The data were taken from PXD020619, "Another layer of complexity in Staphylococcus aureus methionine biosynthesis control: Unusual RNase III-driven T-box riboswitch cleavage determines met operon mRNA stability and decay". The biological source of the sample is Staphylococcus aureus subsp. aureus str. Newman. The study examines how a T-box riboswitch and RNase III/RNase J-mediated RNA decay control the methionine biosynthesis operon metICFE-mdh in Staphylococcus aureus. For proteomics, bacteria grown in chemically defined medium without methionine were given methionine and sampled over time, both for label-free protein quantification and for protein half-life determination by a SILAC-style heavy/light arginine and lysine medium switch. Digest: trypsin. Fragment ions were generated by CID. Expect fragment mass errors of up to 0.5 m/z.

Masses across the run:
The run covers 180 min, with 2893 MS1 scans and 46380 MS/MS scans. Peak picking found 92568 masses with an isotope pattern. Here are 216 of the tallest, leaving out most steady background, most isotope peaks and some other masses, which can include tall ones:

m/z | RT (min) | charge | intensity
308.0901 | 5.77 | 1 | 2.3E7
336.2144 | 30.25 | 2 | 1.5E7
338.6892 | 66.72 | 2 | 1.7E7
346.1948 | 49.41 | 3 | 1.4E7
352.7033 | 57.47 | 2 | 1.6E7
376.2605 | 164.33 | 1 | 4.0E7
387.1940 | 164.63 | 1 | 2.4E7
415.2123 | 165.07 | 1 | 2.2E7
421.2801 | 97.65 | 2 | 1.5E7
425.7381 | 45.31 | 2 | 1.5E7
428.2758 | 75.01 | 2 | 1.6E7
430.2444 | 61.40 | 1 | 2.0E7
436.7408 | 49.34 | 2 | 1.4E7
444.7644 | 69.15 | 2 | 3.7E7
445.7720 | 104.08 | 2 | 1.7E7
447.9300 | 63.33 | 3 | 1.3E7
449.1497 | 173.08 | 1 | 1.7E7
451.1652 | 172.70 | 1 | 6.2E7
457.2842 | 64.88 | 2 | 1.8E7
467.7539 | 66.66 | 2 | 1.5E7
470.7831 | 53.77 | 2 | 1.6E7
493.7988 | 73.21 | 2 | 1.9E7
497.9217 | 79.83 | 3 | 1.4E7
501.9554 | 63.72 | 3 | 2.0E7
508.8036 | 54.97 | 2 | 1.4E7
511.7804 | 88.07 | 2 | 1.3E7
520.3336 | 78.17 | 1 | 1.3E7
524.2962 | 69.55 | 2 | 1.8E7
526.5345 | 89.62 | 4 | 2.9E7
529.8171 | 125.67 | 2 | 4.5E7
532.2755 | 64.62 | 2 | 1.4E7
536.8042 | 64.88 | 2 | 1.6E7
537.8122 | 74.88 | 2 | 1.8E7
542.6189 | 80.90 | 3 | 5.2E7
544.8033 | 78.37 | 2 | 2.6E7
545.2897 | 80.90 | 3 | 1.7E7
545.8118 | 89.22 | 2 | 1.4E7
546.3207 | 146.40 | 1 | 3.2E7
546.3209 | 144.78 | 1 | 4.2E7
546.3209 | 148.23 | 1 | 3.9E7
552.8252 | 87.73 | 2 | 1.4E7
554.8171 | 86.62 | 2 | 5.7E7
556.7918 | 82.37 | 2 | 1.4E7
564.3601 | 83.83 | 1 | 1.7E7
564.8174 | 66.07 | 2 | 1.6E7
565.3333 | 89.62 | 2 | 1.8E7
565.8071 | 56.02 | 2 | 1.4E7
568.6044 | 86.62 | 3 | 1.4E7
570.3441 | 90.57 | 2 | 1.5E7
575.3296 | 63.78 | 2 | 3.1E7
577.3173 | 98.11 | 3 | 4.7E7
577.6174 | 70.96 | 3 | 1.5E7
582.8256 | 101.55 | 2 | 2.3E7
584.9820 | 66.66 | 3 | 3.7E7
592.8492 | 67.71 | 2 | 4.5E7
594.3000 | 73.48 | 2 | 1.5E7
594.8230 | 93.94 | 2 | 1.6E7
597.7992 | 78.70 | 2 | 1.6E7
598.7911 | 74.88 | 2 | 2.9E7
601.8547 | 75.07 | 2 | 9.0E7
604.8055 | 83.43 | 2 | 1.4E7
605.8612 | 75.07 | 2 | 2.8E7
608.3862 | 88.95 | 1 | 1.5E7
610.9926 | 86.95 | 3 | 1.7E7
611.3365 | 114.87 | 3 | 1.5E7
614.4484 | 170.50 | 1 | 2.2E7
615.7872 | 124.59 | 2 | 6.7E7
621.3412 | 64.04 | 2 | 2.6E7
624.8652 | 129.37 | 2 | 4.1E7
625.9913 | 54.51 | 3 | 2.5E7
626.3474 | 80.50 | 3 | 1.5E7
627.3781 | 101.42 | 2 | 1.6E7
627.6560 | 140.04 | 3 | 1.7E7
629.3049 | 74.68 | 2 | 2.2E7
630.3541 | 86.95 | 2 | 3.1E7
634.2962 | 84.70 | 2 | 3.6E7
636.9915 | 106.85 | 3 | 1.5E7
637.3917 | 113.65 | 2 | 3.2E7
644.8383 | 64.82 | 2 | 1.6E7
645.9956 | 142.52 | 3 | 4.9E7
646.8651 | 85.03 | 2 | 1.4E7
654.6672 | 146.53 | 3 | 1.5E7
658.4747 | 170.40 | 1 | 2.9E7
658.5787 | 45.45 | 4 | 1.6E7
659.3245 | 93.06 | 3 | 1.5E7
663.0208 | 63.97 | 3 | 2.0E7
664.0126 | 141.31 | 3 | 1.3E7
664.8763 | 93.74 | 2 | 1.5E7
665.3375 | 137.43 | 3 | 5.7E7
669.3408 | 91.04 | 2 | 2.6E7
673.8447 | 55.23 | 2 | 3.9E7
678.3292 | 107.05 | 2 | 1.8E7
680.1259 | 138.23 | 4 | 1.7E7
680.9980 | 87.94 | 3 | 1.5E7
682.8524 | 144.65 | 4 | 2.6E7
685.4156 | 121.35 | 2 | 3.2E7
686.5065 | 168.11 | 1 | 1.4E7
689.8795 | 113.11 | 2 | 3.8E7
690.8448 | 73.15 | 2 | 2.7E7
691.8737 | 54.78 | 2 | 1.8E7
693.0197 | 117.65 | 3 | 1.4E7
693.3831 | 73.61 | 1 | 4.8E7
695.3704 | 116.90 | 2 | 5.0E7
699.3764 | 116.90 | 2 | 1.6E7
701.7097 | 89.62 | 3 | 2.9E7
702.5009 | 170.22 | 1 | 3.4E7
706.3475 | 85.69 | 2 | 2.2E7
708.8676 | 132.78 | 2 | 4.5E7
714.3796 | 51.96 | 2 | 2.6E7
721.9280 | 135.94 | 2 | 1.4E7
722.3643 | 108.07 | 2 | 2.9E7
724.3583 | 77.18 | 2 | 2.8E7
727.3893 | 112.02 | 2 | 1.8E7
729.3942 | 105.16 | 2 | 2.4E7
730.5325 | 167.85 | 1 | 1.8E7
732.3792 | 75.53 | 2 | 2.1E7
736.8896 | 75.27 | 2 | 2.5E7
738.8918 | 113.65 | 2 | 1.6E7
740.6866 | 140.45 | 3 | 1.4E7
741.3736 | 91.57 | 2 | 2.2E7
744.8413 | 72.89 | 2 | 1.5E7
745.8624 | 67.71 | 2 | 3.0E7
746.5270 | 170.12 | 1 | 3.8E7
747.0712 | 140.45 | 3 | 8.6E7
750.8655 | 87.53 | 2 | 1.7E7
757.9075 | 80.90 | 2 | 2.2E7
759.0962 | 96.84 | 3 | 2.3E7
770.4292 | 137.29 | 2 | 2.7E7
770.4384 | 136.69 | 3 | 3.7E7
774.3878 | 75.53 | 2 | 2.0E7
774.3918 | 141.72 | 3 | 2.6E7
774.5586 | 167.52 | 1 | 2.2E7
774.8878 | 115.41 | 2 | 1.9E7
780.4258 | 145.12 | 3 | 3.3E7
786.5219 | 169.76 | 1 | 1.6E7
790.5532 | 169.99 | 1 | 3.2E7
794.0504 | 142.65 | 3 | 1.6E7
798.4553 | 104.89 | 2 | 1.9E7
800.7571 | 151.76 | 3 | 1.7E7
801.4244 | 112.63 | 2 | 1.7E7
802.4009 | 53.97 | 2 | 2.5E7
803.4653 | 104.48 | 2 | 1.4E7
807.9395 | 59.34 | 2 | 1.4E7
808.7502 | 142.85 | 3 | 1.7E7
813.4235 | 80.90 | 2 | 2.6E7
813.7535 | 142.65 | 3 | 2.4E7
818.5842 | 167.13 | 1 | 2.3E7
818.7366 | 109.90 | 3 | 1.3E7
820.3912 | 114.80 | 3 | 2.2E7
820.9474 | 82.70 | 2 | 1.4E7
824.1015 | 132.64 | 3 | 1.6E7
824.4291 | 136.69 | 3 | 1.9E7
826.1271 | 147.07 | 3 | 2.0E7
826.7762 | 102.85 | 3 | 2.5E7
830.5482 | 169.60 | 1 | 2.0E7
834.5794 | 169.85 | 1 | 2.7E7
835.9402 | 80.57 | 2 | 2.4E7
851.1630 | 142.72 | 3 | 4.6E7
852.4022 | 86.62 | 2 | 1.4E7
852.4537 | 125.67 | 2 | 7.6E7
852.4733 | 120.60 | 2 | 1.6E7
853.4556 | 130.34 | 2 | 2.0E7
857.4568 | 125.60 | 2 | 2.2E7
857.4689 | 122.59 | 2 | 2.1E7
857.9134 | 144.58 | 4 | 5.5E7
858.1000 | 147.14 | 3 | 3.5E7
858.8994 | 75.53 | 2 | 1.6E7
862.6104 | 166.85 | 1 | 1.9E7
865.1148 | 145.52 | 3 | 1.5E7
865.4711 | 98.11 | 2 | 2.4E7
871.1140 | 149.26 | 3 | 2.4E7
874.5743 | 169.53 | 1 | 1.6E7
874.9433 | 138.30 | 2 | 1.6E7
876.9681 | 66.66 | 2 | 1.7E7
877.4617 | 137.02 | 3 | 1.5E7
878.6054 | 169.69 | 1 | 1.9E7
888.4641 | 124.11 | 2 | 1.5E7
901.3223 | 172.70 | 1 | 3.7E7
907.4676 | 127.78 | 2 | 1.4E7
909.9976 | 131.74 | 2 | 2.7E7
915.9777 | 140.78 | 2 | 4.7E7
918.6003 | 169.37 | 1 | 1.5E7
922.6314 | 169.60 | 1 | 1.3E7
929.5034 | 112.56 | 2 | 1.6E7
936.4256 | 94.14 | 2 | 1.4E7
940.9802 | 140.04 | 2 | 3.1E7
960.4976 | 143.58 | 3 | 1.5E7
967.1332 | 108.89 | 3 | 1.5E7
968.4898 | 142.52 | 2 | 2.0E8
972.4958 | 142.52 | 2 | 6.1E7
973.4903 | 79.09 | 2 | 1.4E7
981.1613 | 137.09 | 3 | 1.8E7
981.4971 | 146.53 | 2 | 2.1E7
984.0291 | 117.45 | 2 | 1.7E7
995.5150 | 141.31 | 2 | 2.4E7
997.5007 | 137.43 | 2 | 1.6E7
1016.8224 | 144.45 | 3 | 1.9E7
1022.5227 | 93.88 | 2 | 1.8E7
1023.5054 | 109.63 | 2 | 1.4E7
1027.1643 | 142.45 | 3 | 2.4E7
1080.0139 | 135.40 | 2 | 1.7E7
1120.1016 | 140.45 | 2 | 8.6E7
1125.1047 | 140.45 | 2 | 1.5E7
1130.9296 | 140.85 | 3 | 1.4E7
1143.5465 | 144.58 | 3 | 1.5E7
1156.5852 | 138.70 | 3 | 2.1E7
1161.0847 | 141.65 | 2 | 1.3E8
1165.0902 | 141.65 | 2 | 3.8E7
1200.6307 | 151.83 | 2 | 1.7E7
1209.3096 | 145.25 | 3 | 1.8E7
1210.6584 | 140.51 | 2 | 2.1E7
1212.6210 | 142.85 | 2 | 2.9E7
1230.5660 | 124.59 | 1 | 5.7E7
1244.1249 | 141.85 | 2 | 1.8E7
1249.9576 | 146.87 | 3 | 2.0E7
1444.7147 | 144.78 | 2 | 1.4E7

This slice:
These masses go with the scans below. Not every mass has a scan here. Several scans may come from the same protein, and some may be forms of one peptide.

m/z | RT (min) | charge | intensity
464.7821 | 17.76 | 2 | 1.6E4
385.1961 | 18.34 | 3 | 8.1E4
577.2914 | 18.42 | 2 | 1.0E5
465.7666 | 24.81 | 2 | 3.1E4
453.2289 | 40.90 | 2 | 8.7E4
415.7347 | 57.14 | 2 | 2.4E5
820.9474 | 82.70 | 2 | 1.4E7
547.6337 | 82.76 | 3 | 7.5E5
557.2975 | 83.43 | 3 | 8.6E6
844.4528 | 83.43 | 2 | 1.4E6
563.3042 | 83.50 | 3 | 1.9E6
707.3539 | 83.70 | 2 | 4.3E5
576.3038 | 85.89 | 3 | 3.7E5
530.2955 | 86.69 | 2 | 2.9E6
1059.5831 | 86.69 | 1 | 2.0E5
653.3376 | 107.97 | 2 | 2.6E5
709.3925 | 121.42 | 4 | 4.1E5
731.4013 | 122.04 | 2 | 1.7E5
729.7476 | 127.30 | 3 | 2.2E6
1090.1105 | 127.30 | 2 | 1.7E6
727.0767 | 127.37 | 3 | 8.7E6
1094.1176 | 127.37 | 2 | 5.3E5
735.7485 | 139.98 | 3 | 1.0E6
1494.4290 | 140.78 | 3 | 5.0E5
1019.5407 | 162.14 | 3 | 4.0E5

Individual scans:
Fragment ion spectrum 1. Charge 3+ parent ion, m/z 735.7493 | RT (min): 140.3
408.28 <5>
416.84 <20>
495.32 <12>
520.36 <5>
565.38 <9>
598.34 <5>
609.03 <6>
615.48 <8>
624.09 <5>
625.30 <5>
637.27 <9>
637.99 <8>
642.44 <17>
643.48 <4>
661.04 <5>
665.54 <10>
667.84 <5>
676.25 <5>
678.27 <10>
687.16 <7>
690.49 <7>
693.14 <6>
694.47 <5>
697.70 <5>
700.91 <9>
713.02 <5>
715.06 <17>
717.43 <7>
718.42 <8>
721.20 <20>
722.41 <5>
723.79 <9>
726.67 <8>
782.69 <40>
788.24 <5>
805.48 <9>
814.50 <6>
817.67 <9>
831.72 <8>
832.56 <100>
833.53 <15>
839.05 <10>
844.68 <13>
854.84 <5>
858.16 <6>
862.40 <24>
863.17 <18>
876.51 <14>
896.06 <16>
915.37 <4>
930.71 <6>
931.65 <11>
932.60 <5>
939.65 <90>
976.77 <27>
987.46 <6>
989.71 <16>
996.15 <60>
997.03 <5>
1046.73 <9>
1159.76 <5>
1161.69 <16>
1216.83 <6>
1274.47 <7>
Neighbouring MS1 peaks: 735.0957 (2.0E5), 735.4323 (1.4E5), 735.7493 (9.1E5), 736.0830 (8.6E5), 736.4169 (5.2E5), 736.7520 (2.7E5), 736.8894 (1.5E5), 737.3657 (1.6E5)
Annotated peaks: 416.84: y8²⁺ | 495.32: b9²⁺ | 565.38: y5 | 609.03: y12²⁺ | 625.30: b6-NH3 | 637.99: b12²⁺ | 642.44: b6 | 643.48: b6 isotope | 665.54: y13²⁺ | 700.91: y14²⁺ | 718.42: y7-NH3 | 782.69: y15²⁺ | 805.48: b7 | 832.56: y8 | 833.53: y8 isotope | 839.05: y16²⁺ | 876.51: b8 | 896.06: y17²⁺ | 931.65: y9 | 932.60: y9 isotope | 939.65: y18²⁺ | 989.71: b9 | 996.15: y19²⁺ | 1046.73: b10 | 1159.76: y11 | 1161.69: b11 | 1216.83: y12
Peptide call: [Delta:H(2)C(2)]-TSISNIYAIGDIVPGLPLAHK
Confidence: 0.80
Lower-ranked matches: something else (confidence 0.20)

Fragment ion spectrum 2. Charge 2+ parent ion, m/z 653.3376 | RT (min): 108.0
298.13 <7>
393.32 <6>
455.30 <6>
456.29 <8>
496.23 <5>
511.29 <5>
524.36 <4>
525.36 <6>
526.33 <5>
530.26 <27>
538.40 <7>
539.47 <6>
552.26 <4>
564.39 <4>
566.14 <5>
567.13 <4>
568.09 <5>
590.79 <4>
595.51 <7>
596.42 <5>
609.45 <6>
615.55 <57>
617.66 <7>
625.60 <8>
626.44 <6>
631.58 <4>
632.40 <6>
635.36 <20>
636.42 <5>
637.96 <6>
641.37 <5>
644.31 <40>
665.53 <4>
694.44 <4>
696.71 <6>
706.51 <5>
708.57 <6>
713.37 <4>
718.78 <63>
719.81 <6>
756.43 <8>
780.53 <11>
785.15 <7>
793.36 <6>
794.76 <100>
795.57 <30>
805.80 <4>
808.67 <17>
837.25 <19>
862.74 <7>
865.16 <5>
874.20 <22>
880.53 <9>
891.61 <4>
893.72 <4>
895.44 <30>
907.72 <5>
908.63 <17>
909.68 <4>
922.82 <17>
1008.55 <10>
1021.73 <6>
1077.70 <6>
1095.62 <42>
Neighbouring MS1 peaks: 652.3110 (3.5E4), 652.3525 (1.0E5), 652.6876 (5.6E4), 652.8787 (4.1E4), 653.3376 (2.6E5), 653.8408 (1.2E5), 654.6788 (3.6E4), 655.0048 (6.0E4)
Annotated peaks: 298.13: b3 | 564.39: y5 | 641.37: b6 | 644.31: parent-H2O²⁺ | 665.53: y6 | 780.53: y7 | 895.44: y8 | 1008.55: y9 | 1095.62: y10
Peptide call: [Delta:H(2)C(2)]-ALSLDDTNGFVK
Confidence: 0.75
Lower-ranked matches: something else (confidence 0.25)

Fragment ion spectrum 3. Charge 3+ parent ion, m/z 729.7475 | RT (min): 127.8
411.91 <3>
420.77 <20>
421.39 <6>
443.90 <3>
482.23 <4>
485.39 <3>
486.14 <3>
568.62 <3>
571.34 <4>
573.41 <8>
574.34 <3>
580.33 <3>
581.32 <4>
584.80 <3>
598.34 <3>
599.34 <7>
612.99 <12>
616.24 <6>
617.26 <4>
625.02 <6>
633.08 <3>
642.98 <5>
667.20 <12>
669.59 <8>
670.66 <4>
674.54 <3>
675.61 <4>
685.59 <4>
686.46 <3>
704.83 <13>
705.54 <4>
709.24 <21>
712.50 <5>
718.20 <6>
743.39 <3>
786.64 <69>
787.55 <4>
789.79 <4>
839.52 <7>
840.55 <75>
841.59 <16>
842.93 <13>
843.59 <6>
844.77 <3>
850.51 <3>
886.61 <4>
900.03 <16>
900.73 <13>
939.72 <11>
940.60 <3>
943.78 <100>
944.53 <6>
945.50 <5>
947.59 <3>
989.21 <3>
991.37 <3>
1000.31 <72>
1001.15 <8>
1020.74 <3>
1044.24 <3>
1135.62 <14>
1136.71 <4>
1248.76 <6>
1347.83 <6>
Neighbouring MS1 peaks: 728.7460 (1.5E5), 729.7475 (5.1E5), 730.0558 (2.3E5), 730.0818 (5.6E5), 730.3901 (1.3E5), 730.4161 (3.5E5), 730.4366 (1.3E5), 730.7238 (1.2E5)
Annotated peaks: 420.77: y8²⁺ | 573.41: y5 | 574.34: y5 isotope | 598.34: b6-H2O | 599.34: b6-NH3 | 612.99: y12²⁺ | 625.02: b12²⁺ | 667.20: y19³⁺ | 674.54: b13²⁺ | 704.83: y14²⁺ | 786.64: y15²⁺ | 840.55: y8 | 841.59: y8 isotope | 842.93: y16²⁺ | 850.51: b8 | 900.03: y17²⁺ | 939.72: y9 | 940.60: y9 isotope | 943.78: y18²⁺ | 1000.31: y19²⁺ | 1135.62: b11 | 1136.71: b11 isotope | 1248.76: b12 | 1347.83: b13
Peptide call: TSISNIYAIGDIVPGLPLAHK[Label:13C(6)15N(2)]
Confidence: 0.99

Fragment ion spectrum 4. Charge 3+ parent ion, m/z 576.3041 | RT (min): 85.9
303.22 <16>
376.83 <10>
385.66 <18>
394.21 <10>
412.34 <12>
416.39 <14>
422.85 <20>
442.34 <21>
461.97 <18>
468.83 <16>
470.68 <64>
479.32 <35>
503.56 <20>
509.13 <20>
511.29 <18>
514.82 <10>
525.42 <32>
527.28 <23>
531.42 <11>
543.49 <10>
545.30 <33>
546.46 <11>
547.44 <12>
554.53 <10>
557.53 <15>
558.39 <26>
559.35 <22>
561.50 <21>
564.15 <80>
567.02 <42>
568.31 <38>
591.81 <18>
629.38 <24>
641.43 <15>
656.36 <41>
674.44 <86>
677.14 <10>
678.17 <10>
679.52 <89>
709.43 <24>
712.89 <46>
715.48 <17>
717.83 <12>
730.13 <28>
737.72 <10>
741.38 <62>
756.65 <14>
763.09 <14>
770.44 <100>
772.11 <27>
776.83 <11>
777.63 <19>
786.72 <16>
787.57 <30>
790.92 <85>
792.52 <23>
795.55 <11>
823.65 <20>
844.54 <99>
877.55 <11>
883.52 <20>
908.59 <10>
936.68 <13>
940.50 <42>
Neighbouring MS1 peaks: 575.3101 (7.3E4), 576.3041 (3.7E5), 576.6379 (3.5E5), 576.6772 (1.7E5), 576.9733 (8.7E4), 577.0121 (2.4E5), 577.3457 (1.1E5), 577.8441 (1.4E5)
Annotated peaks: 303.22: y3 | 394.21: y7²⁺ | 416.39: y4 | 422.85: y8²⁺ | 442.34: b7²⁺ | 470.68: b8²⁺ | 479.32: y9²⁺ | 527.28: b9²⁺ or y5-H2O | 545.30: y5 | 546.46: y5 isotope | 591.81: b10²⁺ | 641.43: b5 | 656.36: b11²⁺ | 674.44: y6 | 712.89: b12²⁺ | 741.38: b13²⁺ | 770.44: b6 | 787.57: y7 | 790.92: b14²⁺ | 844.54: y8 | 883.52: b7 | 940.50: b8
Peptide call: [Carbamidomethyl]-RPNTDELGLEELGVK
Confidence: 0.75
Lower-ranked matches: RPNTD[Carbamidomethyl]ELGLEELGVK (confidence 0.10); something else (confidence 0.15)

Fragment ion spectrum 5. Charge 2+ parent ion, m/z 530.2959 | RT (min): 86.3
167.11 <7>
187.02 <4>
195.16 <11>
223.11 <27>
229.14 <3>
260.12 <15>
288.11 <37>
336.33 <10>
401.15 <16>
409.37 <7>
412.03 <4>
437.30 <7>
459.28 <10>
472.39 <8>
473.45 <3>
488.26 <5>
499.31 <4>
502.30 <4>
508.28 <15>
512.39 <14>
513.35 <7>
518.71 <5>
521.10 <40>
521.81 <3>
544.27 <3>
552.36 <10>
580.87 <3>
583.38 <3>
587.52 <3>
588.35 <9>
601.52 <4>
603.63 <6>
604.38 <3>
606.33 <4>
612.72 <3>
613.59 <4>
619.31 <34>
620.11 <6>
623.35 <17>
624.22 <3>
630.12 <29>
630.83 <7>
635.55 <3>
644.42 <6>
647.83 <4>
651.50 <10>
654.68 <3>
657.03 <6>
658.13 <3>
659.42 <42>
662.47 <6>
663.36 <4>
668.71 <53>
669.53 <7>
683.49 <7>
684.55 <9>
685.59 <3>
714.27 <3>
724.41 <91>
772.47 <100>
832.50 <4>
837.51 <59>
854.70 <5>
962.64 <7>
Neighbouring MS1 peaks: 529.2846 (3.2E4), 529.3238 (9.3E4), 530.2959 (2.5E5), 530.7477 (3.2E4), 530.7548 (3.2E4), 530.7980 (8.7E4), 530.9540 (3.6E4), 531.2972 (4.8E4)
Annotated peaks: 260.12: a2 | 288.11: b2 | 401.15: b3 | 459.28: y4 | 472.39: b4 | 473.45: b4 isotope | 521.10: parent-H2O²⁺ | 583.38: b5-H2O | 588.35: y5 | 659.42: y6 | 772.47: y7
Peptide call: TWLAELQAK
Confidence: 0.95

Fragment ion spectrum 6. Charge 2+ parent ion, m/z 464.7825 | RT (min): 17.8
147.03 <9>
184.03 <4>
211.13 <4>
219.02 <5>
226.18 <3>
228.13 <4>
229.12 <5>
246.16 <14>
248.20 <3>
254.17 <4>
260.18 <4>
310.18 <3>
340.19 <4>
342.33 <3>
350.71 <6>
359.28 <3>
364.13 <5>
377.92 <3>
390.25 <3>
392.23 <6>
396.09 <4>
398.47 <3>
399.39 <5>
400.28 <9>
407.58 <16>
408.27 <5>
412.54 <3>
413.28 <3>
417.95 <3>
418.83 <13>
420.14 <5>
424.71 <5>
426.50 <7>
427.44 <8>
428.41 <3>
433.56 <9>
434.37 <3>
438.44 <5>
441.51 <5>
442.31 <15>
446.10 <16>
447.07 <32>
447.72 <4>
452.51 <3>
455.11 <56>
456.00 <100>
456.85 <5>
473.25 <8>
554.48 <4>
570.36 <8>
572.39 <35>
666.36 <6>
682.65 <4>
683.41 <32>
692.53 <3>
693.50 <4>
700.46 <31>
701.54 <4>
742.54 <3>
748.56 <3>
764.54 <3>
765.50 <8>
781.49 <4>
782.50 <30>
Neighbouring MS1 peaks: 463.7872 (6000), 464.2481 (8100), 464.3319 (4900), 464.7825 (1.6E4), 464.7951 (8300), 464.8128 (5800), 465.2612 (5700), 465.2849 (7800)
Annotated peaks: 147.03: y1 | 211.13: b2-H2O | 228.13: y2-H2O | 246.16: y2 | 340.19: b3-NH3 | 359.28: y3 | 456.00: parent-H2O²⁺ | 473.25: y4 | 570.36: b5 | 572.39: y5 | 666.36: b6-NH3 | 683.41: b6 | 700.46: y6 | 701.54: y6 isotope | 764.54: b7-H2O | 765.50: b7-NH3 | 782.50: b7
Peptide call: [Carbamidomethyl]-GNKVNIVK
Confidence: 0.90

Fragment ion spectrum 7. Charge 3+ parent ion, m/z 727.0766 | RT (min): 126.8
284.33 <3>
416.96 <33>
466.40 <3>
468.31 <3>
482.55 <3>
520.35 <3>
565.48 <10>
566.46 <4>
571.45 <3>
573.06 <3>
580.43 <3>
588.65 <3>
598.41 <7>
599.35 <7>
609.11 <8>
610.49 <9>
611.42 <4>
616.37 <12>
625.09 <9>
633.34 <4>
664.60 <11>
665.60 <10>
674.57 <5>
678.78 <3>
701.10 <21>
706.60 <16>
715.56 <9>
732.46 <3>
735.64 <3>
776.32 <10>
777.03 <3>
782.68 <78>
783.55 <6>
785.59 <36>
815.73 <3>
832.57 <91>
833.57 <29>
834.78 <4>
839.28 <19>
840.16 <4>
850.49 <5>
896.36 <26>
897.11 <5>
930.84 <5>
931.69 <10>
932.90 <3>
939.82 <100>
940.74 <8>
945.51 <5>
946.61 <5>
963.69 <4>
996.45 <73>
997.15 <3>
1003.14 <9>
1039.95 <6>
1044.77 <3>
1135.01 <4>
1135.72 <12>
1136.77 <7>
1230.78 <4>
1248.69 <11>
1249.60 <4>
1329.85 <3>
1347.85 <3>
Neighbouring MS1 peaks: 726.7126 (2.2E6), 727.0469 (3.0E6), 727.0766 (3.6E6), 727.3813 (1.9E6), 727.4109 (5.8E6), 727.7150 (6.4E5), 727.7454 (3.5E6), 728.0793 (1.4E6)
Compared with scan 3, this peptide measures about 8.01 Da lighter. Recurring here: that scan's b8, b11, b12, b12²⁺, b13 and b13²⁺. Shifted by that mass, divided by the ion's charge: scan 3's y5 to 565.48, y8 to 832.57, y8²⁺ to 416.96, y9 to 931.69, y12²⁺ to 609.11.
Annotated peaks: 416.96: y8²⁺ | 466.40: y9²⁺ | 468.31: y4 | 565.48: y5 | 566.46: y5 isotope | 571.45: y11-H2O²⁺ | 580.43: y11²⁺ | 598.41: b6-H2O | 609.11: y12²⁺ | 616.37: b6 | 625.09: b12²⁺ | 664.60: y19³⁺ | 674.57: b13²⁺ | 701.10: y14²⁺ | 735.64: y7 | 782.68: y15²⁺ | 832.57: y8 | 833.57: y8 isotope | 839.28: y16²⁺ | 850.49: b8 | 896.36: y17²⁺ | 931.69: y9 | 939.82: y18²⁺ | 945.51: b9-H2O | 946.61: b9-NH3 | 963.69: b9 | 996.45: y19²⁺ | 1044.77: y10 | 1135.72: b11 | 1136.77: b11 isotope | 1230.78: b12-H2O | 1248.69: b12 | 1249.60: b12 isotope | 1329.85: y13 | 1347.85: b13
Peptide call: TSISNIYAIGDIVPGLPLAHK
Confidence: 0.99

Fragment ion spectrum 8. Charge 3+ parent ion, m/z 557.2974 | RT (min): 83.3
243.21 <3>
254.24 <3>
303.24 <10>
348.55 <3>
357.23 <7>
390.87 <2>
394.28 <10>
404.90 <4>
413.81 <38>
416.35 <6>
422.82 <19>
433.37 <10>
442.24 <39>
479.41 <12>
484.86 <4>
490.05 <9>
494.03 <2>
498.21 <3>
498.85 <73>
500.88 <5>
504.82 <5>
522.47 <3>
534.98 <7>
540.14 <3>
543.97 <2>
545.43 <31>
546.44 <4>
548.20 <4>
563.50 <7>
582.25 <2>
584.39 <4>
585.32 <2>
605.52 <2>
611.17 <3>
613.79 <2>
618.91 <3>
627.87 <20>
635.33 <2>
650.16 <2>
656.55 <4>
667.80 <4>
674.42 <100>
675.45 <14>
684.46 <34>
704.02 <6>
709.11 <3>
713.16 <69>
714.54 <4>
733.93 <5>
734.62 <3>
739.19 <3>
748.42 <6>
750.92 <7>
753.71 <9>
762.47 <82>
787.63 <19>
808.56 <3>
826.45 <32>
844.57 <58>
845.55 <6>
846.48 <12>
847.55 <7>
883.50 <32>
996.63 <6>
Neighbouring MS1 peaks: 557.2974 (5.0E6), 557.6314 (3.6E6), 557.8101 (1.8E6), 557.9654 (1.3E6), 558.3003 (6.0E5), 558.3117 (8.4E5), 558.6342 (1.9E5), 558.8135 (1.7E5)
Annotated peaks: 254.24: b2 | 303.24: y3 | 357.23: b6²⁺ | 394.28: y7²⁺ | 413.81: b7²⁺ | 416.35: y4 | 422.82: y8²⁺ | 433.37: b8-H2O²⁺ | 442.24: b8²⁺ | 479.41: y9²⁺ | 490.05: b9-H2O²⁺ | 498.85: b9²⁺ | 543.97: y10²⁺ | 545.43: y5 | 546.44: y5 isotope | 563.50: b10²⁺ | 584.39: b5 | 627.87: b11²⁺ | 674.42: y6 | 675.45: y6 isotope | 684.46: b12²⁺ | 709.11: y13²⁺ | 713.16: b13²⁺ | 753.71: b14-H2O²⁺ | 762.47: b14²⁺ | 787.63: y7 | 826.45: b7 | 844.57: y8 | 845.55: y8 isotope | 883.50: b8 | 996.63: b9
Peptide call: RPNTDELGLEELGVK
Confidence: 0.99

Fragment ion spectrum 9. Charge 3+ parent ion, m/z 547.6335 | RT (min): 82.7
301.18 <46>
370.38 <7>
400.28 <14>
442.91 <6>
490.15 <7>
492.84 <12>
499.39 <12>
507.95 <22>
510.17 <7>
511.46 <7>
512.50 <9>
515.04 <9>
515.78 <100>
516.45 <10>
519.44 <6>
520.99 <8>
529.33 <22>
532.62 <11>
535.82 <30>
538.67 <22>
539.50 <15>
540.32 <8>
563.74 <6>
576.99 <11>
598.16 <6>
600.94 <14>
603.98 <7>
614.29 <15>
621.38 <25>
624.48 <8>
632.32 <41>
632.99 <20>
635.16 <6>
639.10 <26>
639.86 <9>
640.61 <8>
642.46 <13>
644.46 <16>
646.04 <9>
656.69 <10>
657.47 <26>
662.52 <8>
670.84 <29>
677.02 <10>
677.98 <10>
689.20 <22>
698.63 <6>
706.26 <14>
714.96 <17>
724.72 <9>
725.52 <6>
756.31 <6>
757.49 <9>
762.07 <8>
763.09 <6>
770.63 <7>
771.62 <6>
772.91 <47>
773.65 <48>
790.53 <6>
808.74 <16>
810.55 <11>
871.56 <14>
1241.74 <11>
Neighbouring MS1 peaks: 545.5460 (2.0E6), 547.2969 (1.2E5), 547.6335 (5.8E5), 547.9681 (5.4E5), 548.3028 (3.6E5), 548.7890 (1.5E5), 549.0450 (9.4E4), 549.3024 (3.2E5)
Annotated peaks: 301.18: y3 | 370.38: b8-H2O²⁺ | 400.28: y4 | 442.91: y8²⁺ | 492.84: b10²⁺ | 499.39: y9²⁺ | 511.46: y5-H2O | 516.45: b5 | 529.33: y5 | 563.74: y11²⁺ | 614.29: y12²⁺ | 621.38: b12²⁺ | 644.46: b7 | 657.47: y6 or y13²⁺ | 670.84: b13²⁺ | 714.96: y14²⁺ | 757.49: b8 | 770.63: y7 | 871.56: b9 | 1241.74: b12
Peptide call: VIDSTGALNLQEVPGK
Confidence: 0.99

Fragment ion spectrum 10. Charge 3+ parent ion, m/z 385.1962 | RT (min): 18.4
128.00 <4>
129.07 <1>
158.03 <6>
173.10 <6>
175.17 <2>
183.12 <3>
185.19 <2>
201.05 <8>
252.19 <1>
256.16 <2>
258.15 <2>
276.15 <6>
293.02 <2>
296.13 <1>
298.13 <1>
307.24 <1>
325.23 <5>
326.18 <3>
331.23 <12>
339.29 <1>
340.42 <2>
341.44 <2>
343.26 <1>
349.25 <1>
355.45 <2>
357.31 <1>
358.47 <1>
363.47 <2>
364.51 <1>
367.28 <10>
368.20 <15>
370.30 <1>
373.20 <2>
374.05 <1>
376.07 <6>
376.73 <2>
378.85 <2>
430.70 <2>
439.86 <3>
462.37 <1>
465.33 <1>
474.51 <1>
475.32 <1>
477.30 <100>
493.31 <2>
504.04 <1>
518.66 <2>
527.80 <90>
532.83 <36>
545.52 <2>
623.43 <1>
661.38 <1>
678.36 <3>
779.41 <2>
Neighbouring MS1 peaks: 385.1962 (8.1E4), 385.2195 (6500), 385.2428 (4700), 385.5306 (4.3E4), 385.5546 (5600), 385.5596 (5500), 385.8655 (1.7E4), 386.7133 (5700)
Annotated peaks: 173.10: a2 | 183.12: b2-H2O | 201.05: b2 | 276.15: y2 | 331.23: y6²⁺ | 439.86: b8²⁺ | 477.30: y8²⁺ | 493.31: b4 | 527.80: y9²⁺
Peptide call: VTYEAKGEEK
Confidence: 0.99

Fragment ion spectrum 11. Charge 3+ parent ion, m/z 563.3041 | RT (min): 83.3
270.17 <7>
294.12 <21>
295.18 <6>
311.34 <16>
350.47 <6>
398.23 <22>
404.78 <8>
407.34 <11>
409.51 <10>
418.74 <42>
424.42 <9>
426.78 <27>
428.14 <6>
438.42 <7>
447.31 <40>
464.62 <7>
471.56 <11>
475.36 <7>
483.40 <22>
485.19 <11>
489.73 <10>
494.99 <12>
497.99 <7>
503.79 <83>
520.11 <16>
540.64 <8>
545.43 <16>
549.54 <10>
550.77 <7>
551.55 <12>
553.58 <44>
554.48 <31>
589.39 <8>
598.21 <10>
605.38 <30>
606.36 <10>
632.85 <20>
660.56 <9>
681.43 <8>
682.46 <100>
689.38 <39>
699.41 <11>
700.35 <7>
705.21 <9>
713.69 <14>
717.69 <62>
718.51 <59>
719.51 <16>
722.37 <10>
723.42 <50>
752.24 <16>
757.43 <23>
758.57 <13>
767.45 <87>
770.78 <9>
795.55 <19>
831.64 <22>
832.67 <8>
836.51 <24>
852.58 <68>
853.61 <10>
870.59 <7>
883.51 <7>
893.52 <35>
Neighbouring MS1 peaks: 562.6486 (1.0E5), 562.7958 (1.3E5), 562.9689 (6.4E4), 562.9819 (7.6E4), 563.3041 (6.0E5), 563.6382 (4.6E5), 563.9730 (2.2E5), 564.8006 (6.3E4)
Annotated peaks: 311.34: y3 | 398.23: y7²⁺ | 407.34: y4-NH3 | 418.74: b7²⁺ | 424.42: y4 | 426.78: y8²⁺ | 438.42: b8-H2O²⁺ | 447.31: b8²⁺ | 483.40: y9²⁺ | 494.99: b9-H2O²⁺ | 503.79: b9²⁺ | 553.58: y5 | 605.38: y11²⁺ | 632.85: b11²⁺ | 682.46: y6 | 689.38: b12²⁺ | 717.69: b13²⁺ | 723.42: b6 | 767.45: b14²⁺ | 795.55: y7 | 836.51: b7 | 852.58: y8 | 853.61: y8 isotope | 893.52: b8
Peptide call: R[Label:13C(6)15N(4)]PNTDELGLEELGVK[Label:13C(6)15N(2)]
Confidence: 0.99

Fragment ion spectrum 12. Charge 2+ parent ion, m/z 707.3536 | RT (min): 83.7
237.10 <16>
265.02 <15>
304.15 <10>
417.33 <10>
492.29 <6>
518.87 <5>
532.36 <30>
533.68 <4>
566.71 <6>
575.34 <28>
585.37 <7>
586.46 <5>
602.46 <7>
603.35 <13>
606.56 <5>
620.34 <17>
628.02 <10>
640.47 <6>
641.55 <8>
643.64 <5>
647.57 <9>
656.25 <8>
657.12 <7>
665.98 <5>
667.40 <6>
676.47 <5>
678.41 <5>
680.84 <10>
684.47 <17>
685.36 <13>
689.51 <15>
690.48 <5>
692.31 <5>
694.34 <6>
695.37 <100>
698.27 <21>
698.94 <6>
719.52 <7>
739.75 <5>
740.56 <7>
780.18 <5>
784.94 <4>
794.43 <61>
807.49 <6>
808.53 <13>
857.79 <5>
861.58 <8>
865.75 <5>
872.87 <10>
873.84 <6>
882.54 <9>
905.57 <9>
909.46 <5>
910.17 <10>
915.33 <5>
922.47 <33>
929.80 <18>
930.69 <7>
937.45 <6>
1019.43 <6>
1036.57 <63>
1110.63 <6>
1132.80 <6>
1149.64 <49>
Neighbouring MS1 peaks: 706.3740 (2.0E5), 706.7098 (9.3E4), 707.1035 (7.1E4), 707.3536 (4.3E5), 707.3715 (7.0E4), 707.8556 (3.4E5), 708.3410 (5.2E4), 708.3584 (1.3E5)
Annotated peaks: 237.10: a2 | 265.02: b2 | 304.15: y2 | 417.33: y3 | 492.29: b4 | 518.87: y8²⁺ | 532.36: y4 | 575.34: y9²⁺ | 602.46: b5-H2O | 603.35: b5-NH3 | 620.34: b5 | 678.41: y5-NH3 | 695.37: y5 | 698.27: parent-H2O²⁺ | 719.52: b6 | 794.43: y6 | 882.54: b7 | 922.47: y7 | 1019.43: y8-NH3 | 1036.57: y8 | 1110.63: b9 | 1149.64: y9
Peptide call: TYLNQVYDIER
Confidence: 0.99

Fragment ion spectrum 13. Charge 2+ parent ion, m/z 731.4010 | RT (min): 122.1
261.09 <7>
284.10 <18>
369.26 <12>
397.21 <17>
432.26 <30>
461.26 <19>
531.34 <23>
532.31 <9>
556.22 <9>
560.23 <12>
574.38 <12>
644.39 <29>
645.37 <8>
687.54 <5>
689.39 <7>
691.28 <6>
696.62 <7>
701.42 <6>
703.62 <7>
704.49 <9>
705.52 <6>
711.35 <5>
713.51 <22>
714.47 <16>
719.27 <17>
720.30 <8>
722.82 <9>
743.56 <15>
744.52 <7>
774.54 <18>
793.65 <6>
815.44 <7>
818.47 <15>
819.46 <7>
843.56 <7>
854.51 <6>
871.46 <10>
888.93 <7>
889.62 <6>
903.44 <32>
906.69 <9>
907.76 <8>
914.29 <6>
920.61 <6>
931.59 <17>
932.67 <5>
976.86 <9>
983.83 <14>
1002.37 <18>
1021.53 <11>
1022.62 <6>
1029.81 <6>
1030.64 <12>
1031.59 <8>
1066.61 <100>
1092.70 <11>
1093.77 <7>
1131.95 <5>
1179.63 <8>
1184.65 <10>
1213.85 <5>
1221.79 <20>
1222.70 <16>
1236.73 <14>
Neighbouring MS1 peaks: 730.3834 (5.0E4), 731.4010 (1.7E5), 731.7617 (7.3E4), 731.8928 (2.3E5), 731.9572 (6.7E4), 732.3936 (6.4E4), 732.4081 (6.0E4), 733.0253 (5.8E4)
Annotated peaks: 432.26: y4 | 531.34: y5 | 532.31: y5 isotope | 556.22: b5 | 644.39: y6 | 645.37: y6 isotope | 691.28: a6 | 701.42: b6-H2O | 719.27: b6 | 720.30: b6 isotope | 743.56: y7 | 744.52: y7 isotope | 818.47: b7 | 819.46: b7 isotope | 889.62: y8-NH3 | 903.44: a8 | 906.69: y8 | 931.59: b8 | 932.67: b8 isotope | 1021.53: y9 | 1022.62: y9 isotope | 1030.64: b9 | 1031.59: b9 isotope | 1092.70: y10 | 1093.77: y10 isotope | 1221.79: y11 | 1222.70: y11 isotope
Peptide call: [Delta:H(2)C(2)]-TIEADYVLVTVGR
Confidence: 0.85
Lower-ranked matches: something else (confidence 0.15)

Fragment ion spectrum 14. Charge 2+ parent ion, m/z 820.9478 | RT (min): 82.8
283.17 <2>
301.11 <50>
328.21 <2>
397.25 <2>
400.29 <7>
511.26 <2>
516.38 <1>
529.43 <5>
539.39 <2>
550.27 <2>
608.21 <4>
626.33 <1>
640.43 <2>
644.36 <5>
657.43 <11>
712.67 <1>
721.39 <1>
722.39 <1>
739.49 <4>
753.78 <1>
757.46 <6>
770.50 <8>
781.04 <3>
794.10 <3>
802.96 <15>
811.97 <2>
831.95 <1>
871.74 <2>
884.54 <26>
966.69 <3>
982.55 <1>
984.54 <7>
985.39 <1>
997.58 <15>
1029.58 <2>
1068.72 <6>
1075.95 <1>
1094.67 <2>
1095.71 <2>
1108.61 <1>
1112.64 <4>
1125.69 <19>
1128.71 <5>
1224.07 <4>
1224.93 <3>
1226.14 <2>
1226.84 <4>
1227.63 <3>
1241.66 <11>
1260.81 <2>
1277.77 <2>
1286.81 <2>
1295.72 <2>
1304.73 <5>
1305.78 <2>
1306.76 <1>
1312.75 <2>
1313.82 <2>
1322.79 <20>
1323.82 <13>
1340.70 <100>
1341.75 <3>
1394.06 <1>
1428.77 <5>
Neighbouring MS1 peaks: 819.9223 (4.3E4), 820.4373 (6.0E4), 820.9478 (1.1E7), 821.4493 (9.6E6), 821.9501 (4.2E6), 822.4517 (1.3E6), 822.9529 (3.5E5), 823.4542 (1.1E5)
Same neutral mass as scan 9, in a different charge state and at about the same time. Recurring here: that scan's b7, b8, b12, y3, y4, y5 and y7.
Annotated peaks: 283.17: y3-H2O | 301.11: y3 | 400.29: y4 | 529.43: y5 | 644.36: b7 | 657.43: y6 | 739.49: b8-H2O | 757.46: b8 | 770.50: y7 | 811.97: parent-H2O²⁺ | 884.54: y8 | 966.69: b10-H2O | 984.54: b10 | 985.39: b10 isotope | 997.58: y9 | 1068.72: y10 | 1094.67: b11-H2O | 1112.64: b11 | 1125.69: y11 | 1226.84: y12 | 1241.66: b12 | 1313.82: y13 | 1322.79: b13-H2O | 1323.82: b13-H2O isotope | 1340.70: b13 | 1341.75: b13 isotope | 1428.77: y14
Peptide call: VIDSTGALNLQEVPGK
Confidence: 0.99

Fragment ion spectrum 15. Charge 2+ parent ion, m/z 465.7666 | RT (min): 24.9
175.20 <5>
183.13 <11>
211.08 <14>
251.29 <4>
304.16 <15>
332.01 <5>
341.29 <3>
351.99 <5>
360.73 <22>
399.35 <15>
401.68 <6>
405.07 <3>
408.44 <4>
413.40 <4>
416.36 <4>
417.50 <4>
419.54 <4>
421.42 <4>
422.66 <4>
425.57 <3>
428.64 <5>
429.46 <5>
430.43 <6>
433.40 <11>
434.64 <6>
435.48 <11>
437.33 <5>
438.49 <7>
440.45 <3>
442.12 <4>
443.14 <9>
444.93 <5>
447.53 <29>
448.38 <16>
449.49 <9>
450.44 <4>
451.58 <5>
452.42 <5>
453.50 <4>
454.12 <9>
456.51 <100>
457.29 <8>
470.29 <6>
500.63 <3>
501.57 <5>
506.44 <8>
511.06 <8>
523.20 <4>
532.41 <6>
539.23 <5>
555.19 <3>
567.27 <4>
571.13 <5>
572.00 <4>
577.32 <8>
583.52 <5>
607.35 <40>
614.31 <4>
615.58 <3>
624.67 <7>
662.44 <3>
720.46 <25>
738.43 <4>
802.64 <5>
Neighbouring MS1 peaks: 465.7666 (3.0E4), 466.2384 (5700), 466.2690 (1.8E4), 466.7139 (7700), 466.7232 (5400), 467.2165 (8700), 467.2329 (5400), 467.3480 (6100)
Annotated peaks: 175.20: y1 | 183.13: a2 | 211.08: b2 | 304.16: y5²⁺ | 360.73: y6²⁺ | 399.35: y3 | 456.51: parent-H2O²⁺ | 470.29: y4 | 532.41: b5 | 607.35: y5 | 720.46: y6 | 738.43: b7-H2O
Peptide call: [Delta:H(2)C(2)]-ALLHASHR
Confidence: 0.80
Lower-ranked matches: something else (confidence 0.20)

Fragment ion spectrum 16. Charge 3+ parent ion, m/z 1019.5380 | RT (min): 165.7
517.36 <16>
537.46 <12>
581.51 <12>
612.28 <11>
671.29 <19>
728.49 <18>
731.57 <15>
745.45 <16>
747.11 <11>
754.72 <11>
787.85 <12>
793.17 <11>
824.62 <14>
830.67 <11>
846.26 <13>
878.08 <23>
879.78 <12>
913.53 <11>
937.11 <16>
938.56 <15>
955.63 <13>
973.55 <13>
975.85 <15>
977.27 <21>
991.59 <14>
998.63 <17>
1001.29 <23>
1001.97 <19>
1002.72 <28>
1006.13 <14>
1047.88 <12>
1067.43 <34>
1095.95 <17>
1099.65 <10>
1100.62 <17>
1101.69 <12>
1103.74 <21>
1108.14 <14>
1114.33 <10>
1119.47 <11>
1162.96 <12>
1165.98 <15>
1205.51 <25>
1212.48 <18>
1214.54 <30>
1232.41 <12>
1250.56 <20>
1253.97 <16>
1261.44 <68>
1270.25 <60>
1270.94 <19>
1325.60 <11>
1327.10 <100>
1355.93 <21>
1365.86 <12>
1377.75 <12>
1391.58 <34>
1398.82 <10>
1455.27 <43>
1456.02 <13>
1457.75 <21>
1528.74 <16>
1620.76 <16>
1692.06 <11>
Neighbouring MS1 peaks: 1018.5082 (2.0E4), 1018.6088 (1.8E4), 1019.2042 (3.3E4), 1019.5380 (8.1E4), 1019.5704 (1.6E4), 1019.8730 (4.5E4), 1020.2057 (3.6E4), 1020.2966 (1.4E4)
Annotated peaks: 517.36: y5 | 728.49: b16-H2O²⁺ or b8-NH3 | 731.57: y7 | 745.45: b8 | 830.67: y8 | 878.08: y17²⁺ | 977.27: b20²⁺ | 1002.72: b11 | 1099.65: y22²⁺ | 1103.74: y11 | 1250.56: y12 | 1261.44: b26-H2O²⁺ | 1270.25: b26²⁺ | 1327.10: b27²⁺ | 1391.58: b28²⁺ | 1455.27: b30²⁺ | 1620.76: b17 | 1692.06: b18
Peptide call: LVVVGGGYIGSELGTAFANFGSEVTILEGAK selected as M+1
Confidence: 0.90

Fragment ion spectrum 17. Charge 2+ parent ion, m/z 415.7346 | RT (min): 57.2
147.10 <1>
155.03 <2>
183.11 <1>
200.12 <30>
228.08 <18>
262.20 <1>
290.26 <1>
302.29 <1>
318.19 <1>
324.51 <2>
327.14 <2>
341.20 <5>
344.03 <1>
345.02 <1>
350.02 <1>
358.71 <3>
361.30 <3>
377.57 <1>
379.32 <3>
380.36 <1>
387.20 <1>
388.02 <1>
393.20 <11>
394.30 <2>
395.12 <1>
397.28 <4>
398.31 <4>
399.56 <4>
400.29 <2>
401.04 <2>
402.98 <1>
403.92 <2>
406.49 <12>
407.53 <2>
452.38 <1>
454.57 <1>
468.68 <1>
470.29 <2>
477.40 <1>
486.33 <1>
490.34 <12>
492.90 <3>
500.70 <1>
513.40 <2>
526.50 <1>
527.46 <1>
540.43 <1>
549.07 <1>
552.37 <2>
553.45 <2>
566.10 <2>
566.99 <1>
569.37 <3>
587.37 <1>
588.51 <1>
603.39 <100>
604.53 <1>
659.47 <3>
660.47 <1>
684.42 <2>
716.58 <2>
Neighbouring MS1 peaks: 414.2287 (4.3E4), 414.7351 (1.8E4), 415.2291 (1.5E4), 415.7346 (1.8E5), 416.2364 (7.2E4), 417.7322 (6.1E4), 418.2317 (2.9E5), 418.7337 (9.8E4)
Annotated peaks: 200.12: a2 | 228.08: b2 | 341.20: b3 | 358.71: y6²⁺ | 361.30: y3 | 406.49: parent-H2O²⁺ | 470.29: b4 | 490.34: y4 | 552.37: b5-NH3 | 569.37: b5 | 603.39: y5 | 604.53: y5 isotope
Peptide call: [Carbamidomethyl]-GLLEVDK
Confidence: 0.80
Lower-ranked matches: something else (confidence 0.20)

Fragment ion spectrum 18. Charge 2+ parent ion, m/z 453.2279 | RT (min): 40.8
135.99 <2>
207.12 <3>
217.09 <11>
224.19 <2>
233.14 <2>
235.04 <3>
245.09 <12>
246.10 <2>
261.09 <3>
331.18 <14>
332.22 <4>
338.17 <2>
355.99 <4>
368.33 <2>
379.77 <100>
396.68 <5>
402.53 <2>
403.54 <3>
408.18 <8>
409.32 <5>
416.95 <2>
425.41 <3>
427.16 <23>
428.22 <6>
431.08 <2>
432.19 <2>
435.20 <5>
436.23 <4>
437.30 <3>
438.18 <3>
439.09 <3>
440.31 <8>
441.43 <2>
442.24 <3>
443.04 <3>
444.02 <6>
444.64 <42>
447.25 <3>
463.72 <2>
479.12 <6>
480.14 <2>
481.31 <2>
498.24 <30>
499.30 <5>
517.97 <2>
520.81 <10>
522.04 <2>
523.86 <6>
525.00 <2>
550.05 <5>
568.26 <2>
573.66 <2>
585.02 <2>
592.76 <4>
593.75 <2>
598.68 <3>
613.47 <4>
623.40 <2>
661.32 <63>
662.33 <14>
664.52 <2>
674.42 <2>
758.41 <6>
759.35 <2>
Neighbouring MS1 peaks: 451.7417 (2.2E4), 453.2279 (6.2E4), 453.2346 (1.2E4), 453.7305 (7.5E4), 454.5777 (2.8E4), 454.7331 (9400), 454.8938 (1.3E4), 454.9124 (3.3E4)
Annotated peaks: 135.99: Y immonium | 217.09: a2 | 245.09: b2 | 331.18: y6²⁺ | 379.77: y7²⁺ | 408.18: b3 | 427.16: y4 | 428.22: y4 isotope | 479.12: b4 | 480.14: b4 isotope | 498.24: y5 | 499.30: y5 isotope | 661.32: y6 | 662.33: y6 isotope | 758.41: y7 | 759.35: y7 isotope
Peptide call: FPYAANGR[Label:13C(6)15N(4)]
Confidence: 0.99

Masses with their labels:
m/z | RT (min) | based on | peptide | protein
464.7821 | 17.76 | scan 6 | [Carbamidomethyl]-GNKVNIVK | pdhD
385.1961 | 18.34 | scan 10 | VTYEAKGEEK | pdhD
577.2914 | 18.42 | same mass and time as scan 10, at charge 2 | VTYEAKGEEK | pdhD
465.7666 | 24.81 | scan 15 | [Delta:H(2)C(2)]-ALLHASHR (uncertain) | pdhD, if the peptide is right
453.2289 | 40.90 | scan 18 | FPYAANGR[Label:13C(6)15N(4)] | pdhD
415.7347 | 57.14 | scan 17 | [Carbamidomethyl]-GLLEVDK (uncertain) | pdhD, if the peptide is right
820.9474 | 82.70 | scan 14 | VIDSTGALNLQEVPGK | pdhD
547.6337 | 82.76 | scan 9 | VIDSTGALNLQEVPGK | pdhD
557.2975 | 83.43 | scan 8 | RPNTDELGLEELGVK | pdhD
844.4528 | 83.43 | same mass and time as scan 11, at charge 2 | R[Label:13C(6)15N(4)]PNTDELGLEELGVK[Label:13C(6)15N(2)] | pdhD
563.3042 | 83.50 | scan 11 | R[Label:13C(6)15N(4)]PNTDELGLEELGVK[Label:13C(6)15N(2)] | pdhD
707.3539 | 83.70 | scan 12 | TYLNQVYDIER | mutS
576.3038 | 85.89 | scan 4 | [Carbamidomethyl]-RPNTDELGLEELGVK (site uncertain) | pdhD
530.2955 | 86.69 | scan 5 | TWLAELQAK | mutS
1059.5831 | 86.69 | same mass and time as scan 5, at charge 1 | TWLAELQAK | mutS
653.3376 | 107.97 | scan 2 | [Delta:H(2)C(2)]-ALSLDDTNGFVK (uncertain) | pdhD, if the peptide is right
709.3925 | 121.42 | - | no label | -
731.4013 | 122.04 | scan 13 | [Delta:H(2)C(2)]-TIEADYVLVTVGR | pdhD
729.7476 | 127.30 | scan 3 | TSISNIYAIGDIVPGLPLAHK[Label:13C(6)15N(2)] | pdhD
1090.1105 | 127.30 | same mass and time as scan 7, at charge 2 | TSISNIYAIGDIVPGLPLAHK | pdhD
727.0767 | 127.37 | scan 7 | TSISNIYAIGDIVPGLPLAHK | pdhD
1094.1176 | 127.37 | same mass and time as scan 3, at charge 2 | TSISNIYAIGDIVPGLPLAHK[Label:13C(6)15N(2)] | pdhD
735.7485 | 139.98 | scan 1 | [Delta:H(2)C(2)]-TSISNIYAIGDIVPGLPLAHK (uncertain) | pdhD, if the peptide is right
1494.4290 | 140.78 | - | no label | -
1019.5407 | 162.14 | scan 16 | LVVVGGGYIGSELGTAFANFGSEVTILEGAK selected as M+1 | pdhD

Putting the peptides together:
- Scans 3, 4, 6, 7, 8, 9, 10, 11, 13, 14, 16 and 18: 8 peptides of Dihydrolipoyl dehydrogenase (pdhD, P0A0E8). These scans cover residues 109-116, 163-209, 252-289, 304-324 and 380-387 of its 468 residues. Scans 1, 2, 15 and 17 may belong here too.
- Scans 5 and 12: 2 peptides of DNA mismatch repair protein MutS (mutS, A6QGJ4). These scans cover residues 325-335 and 429-437 of its 872 residues.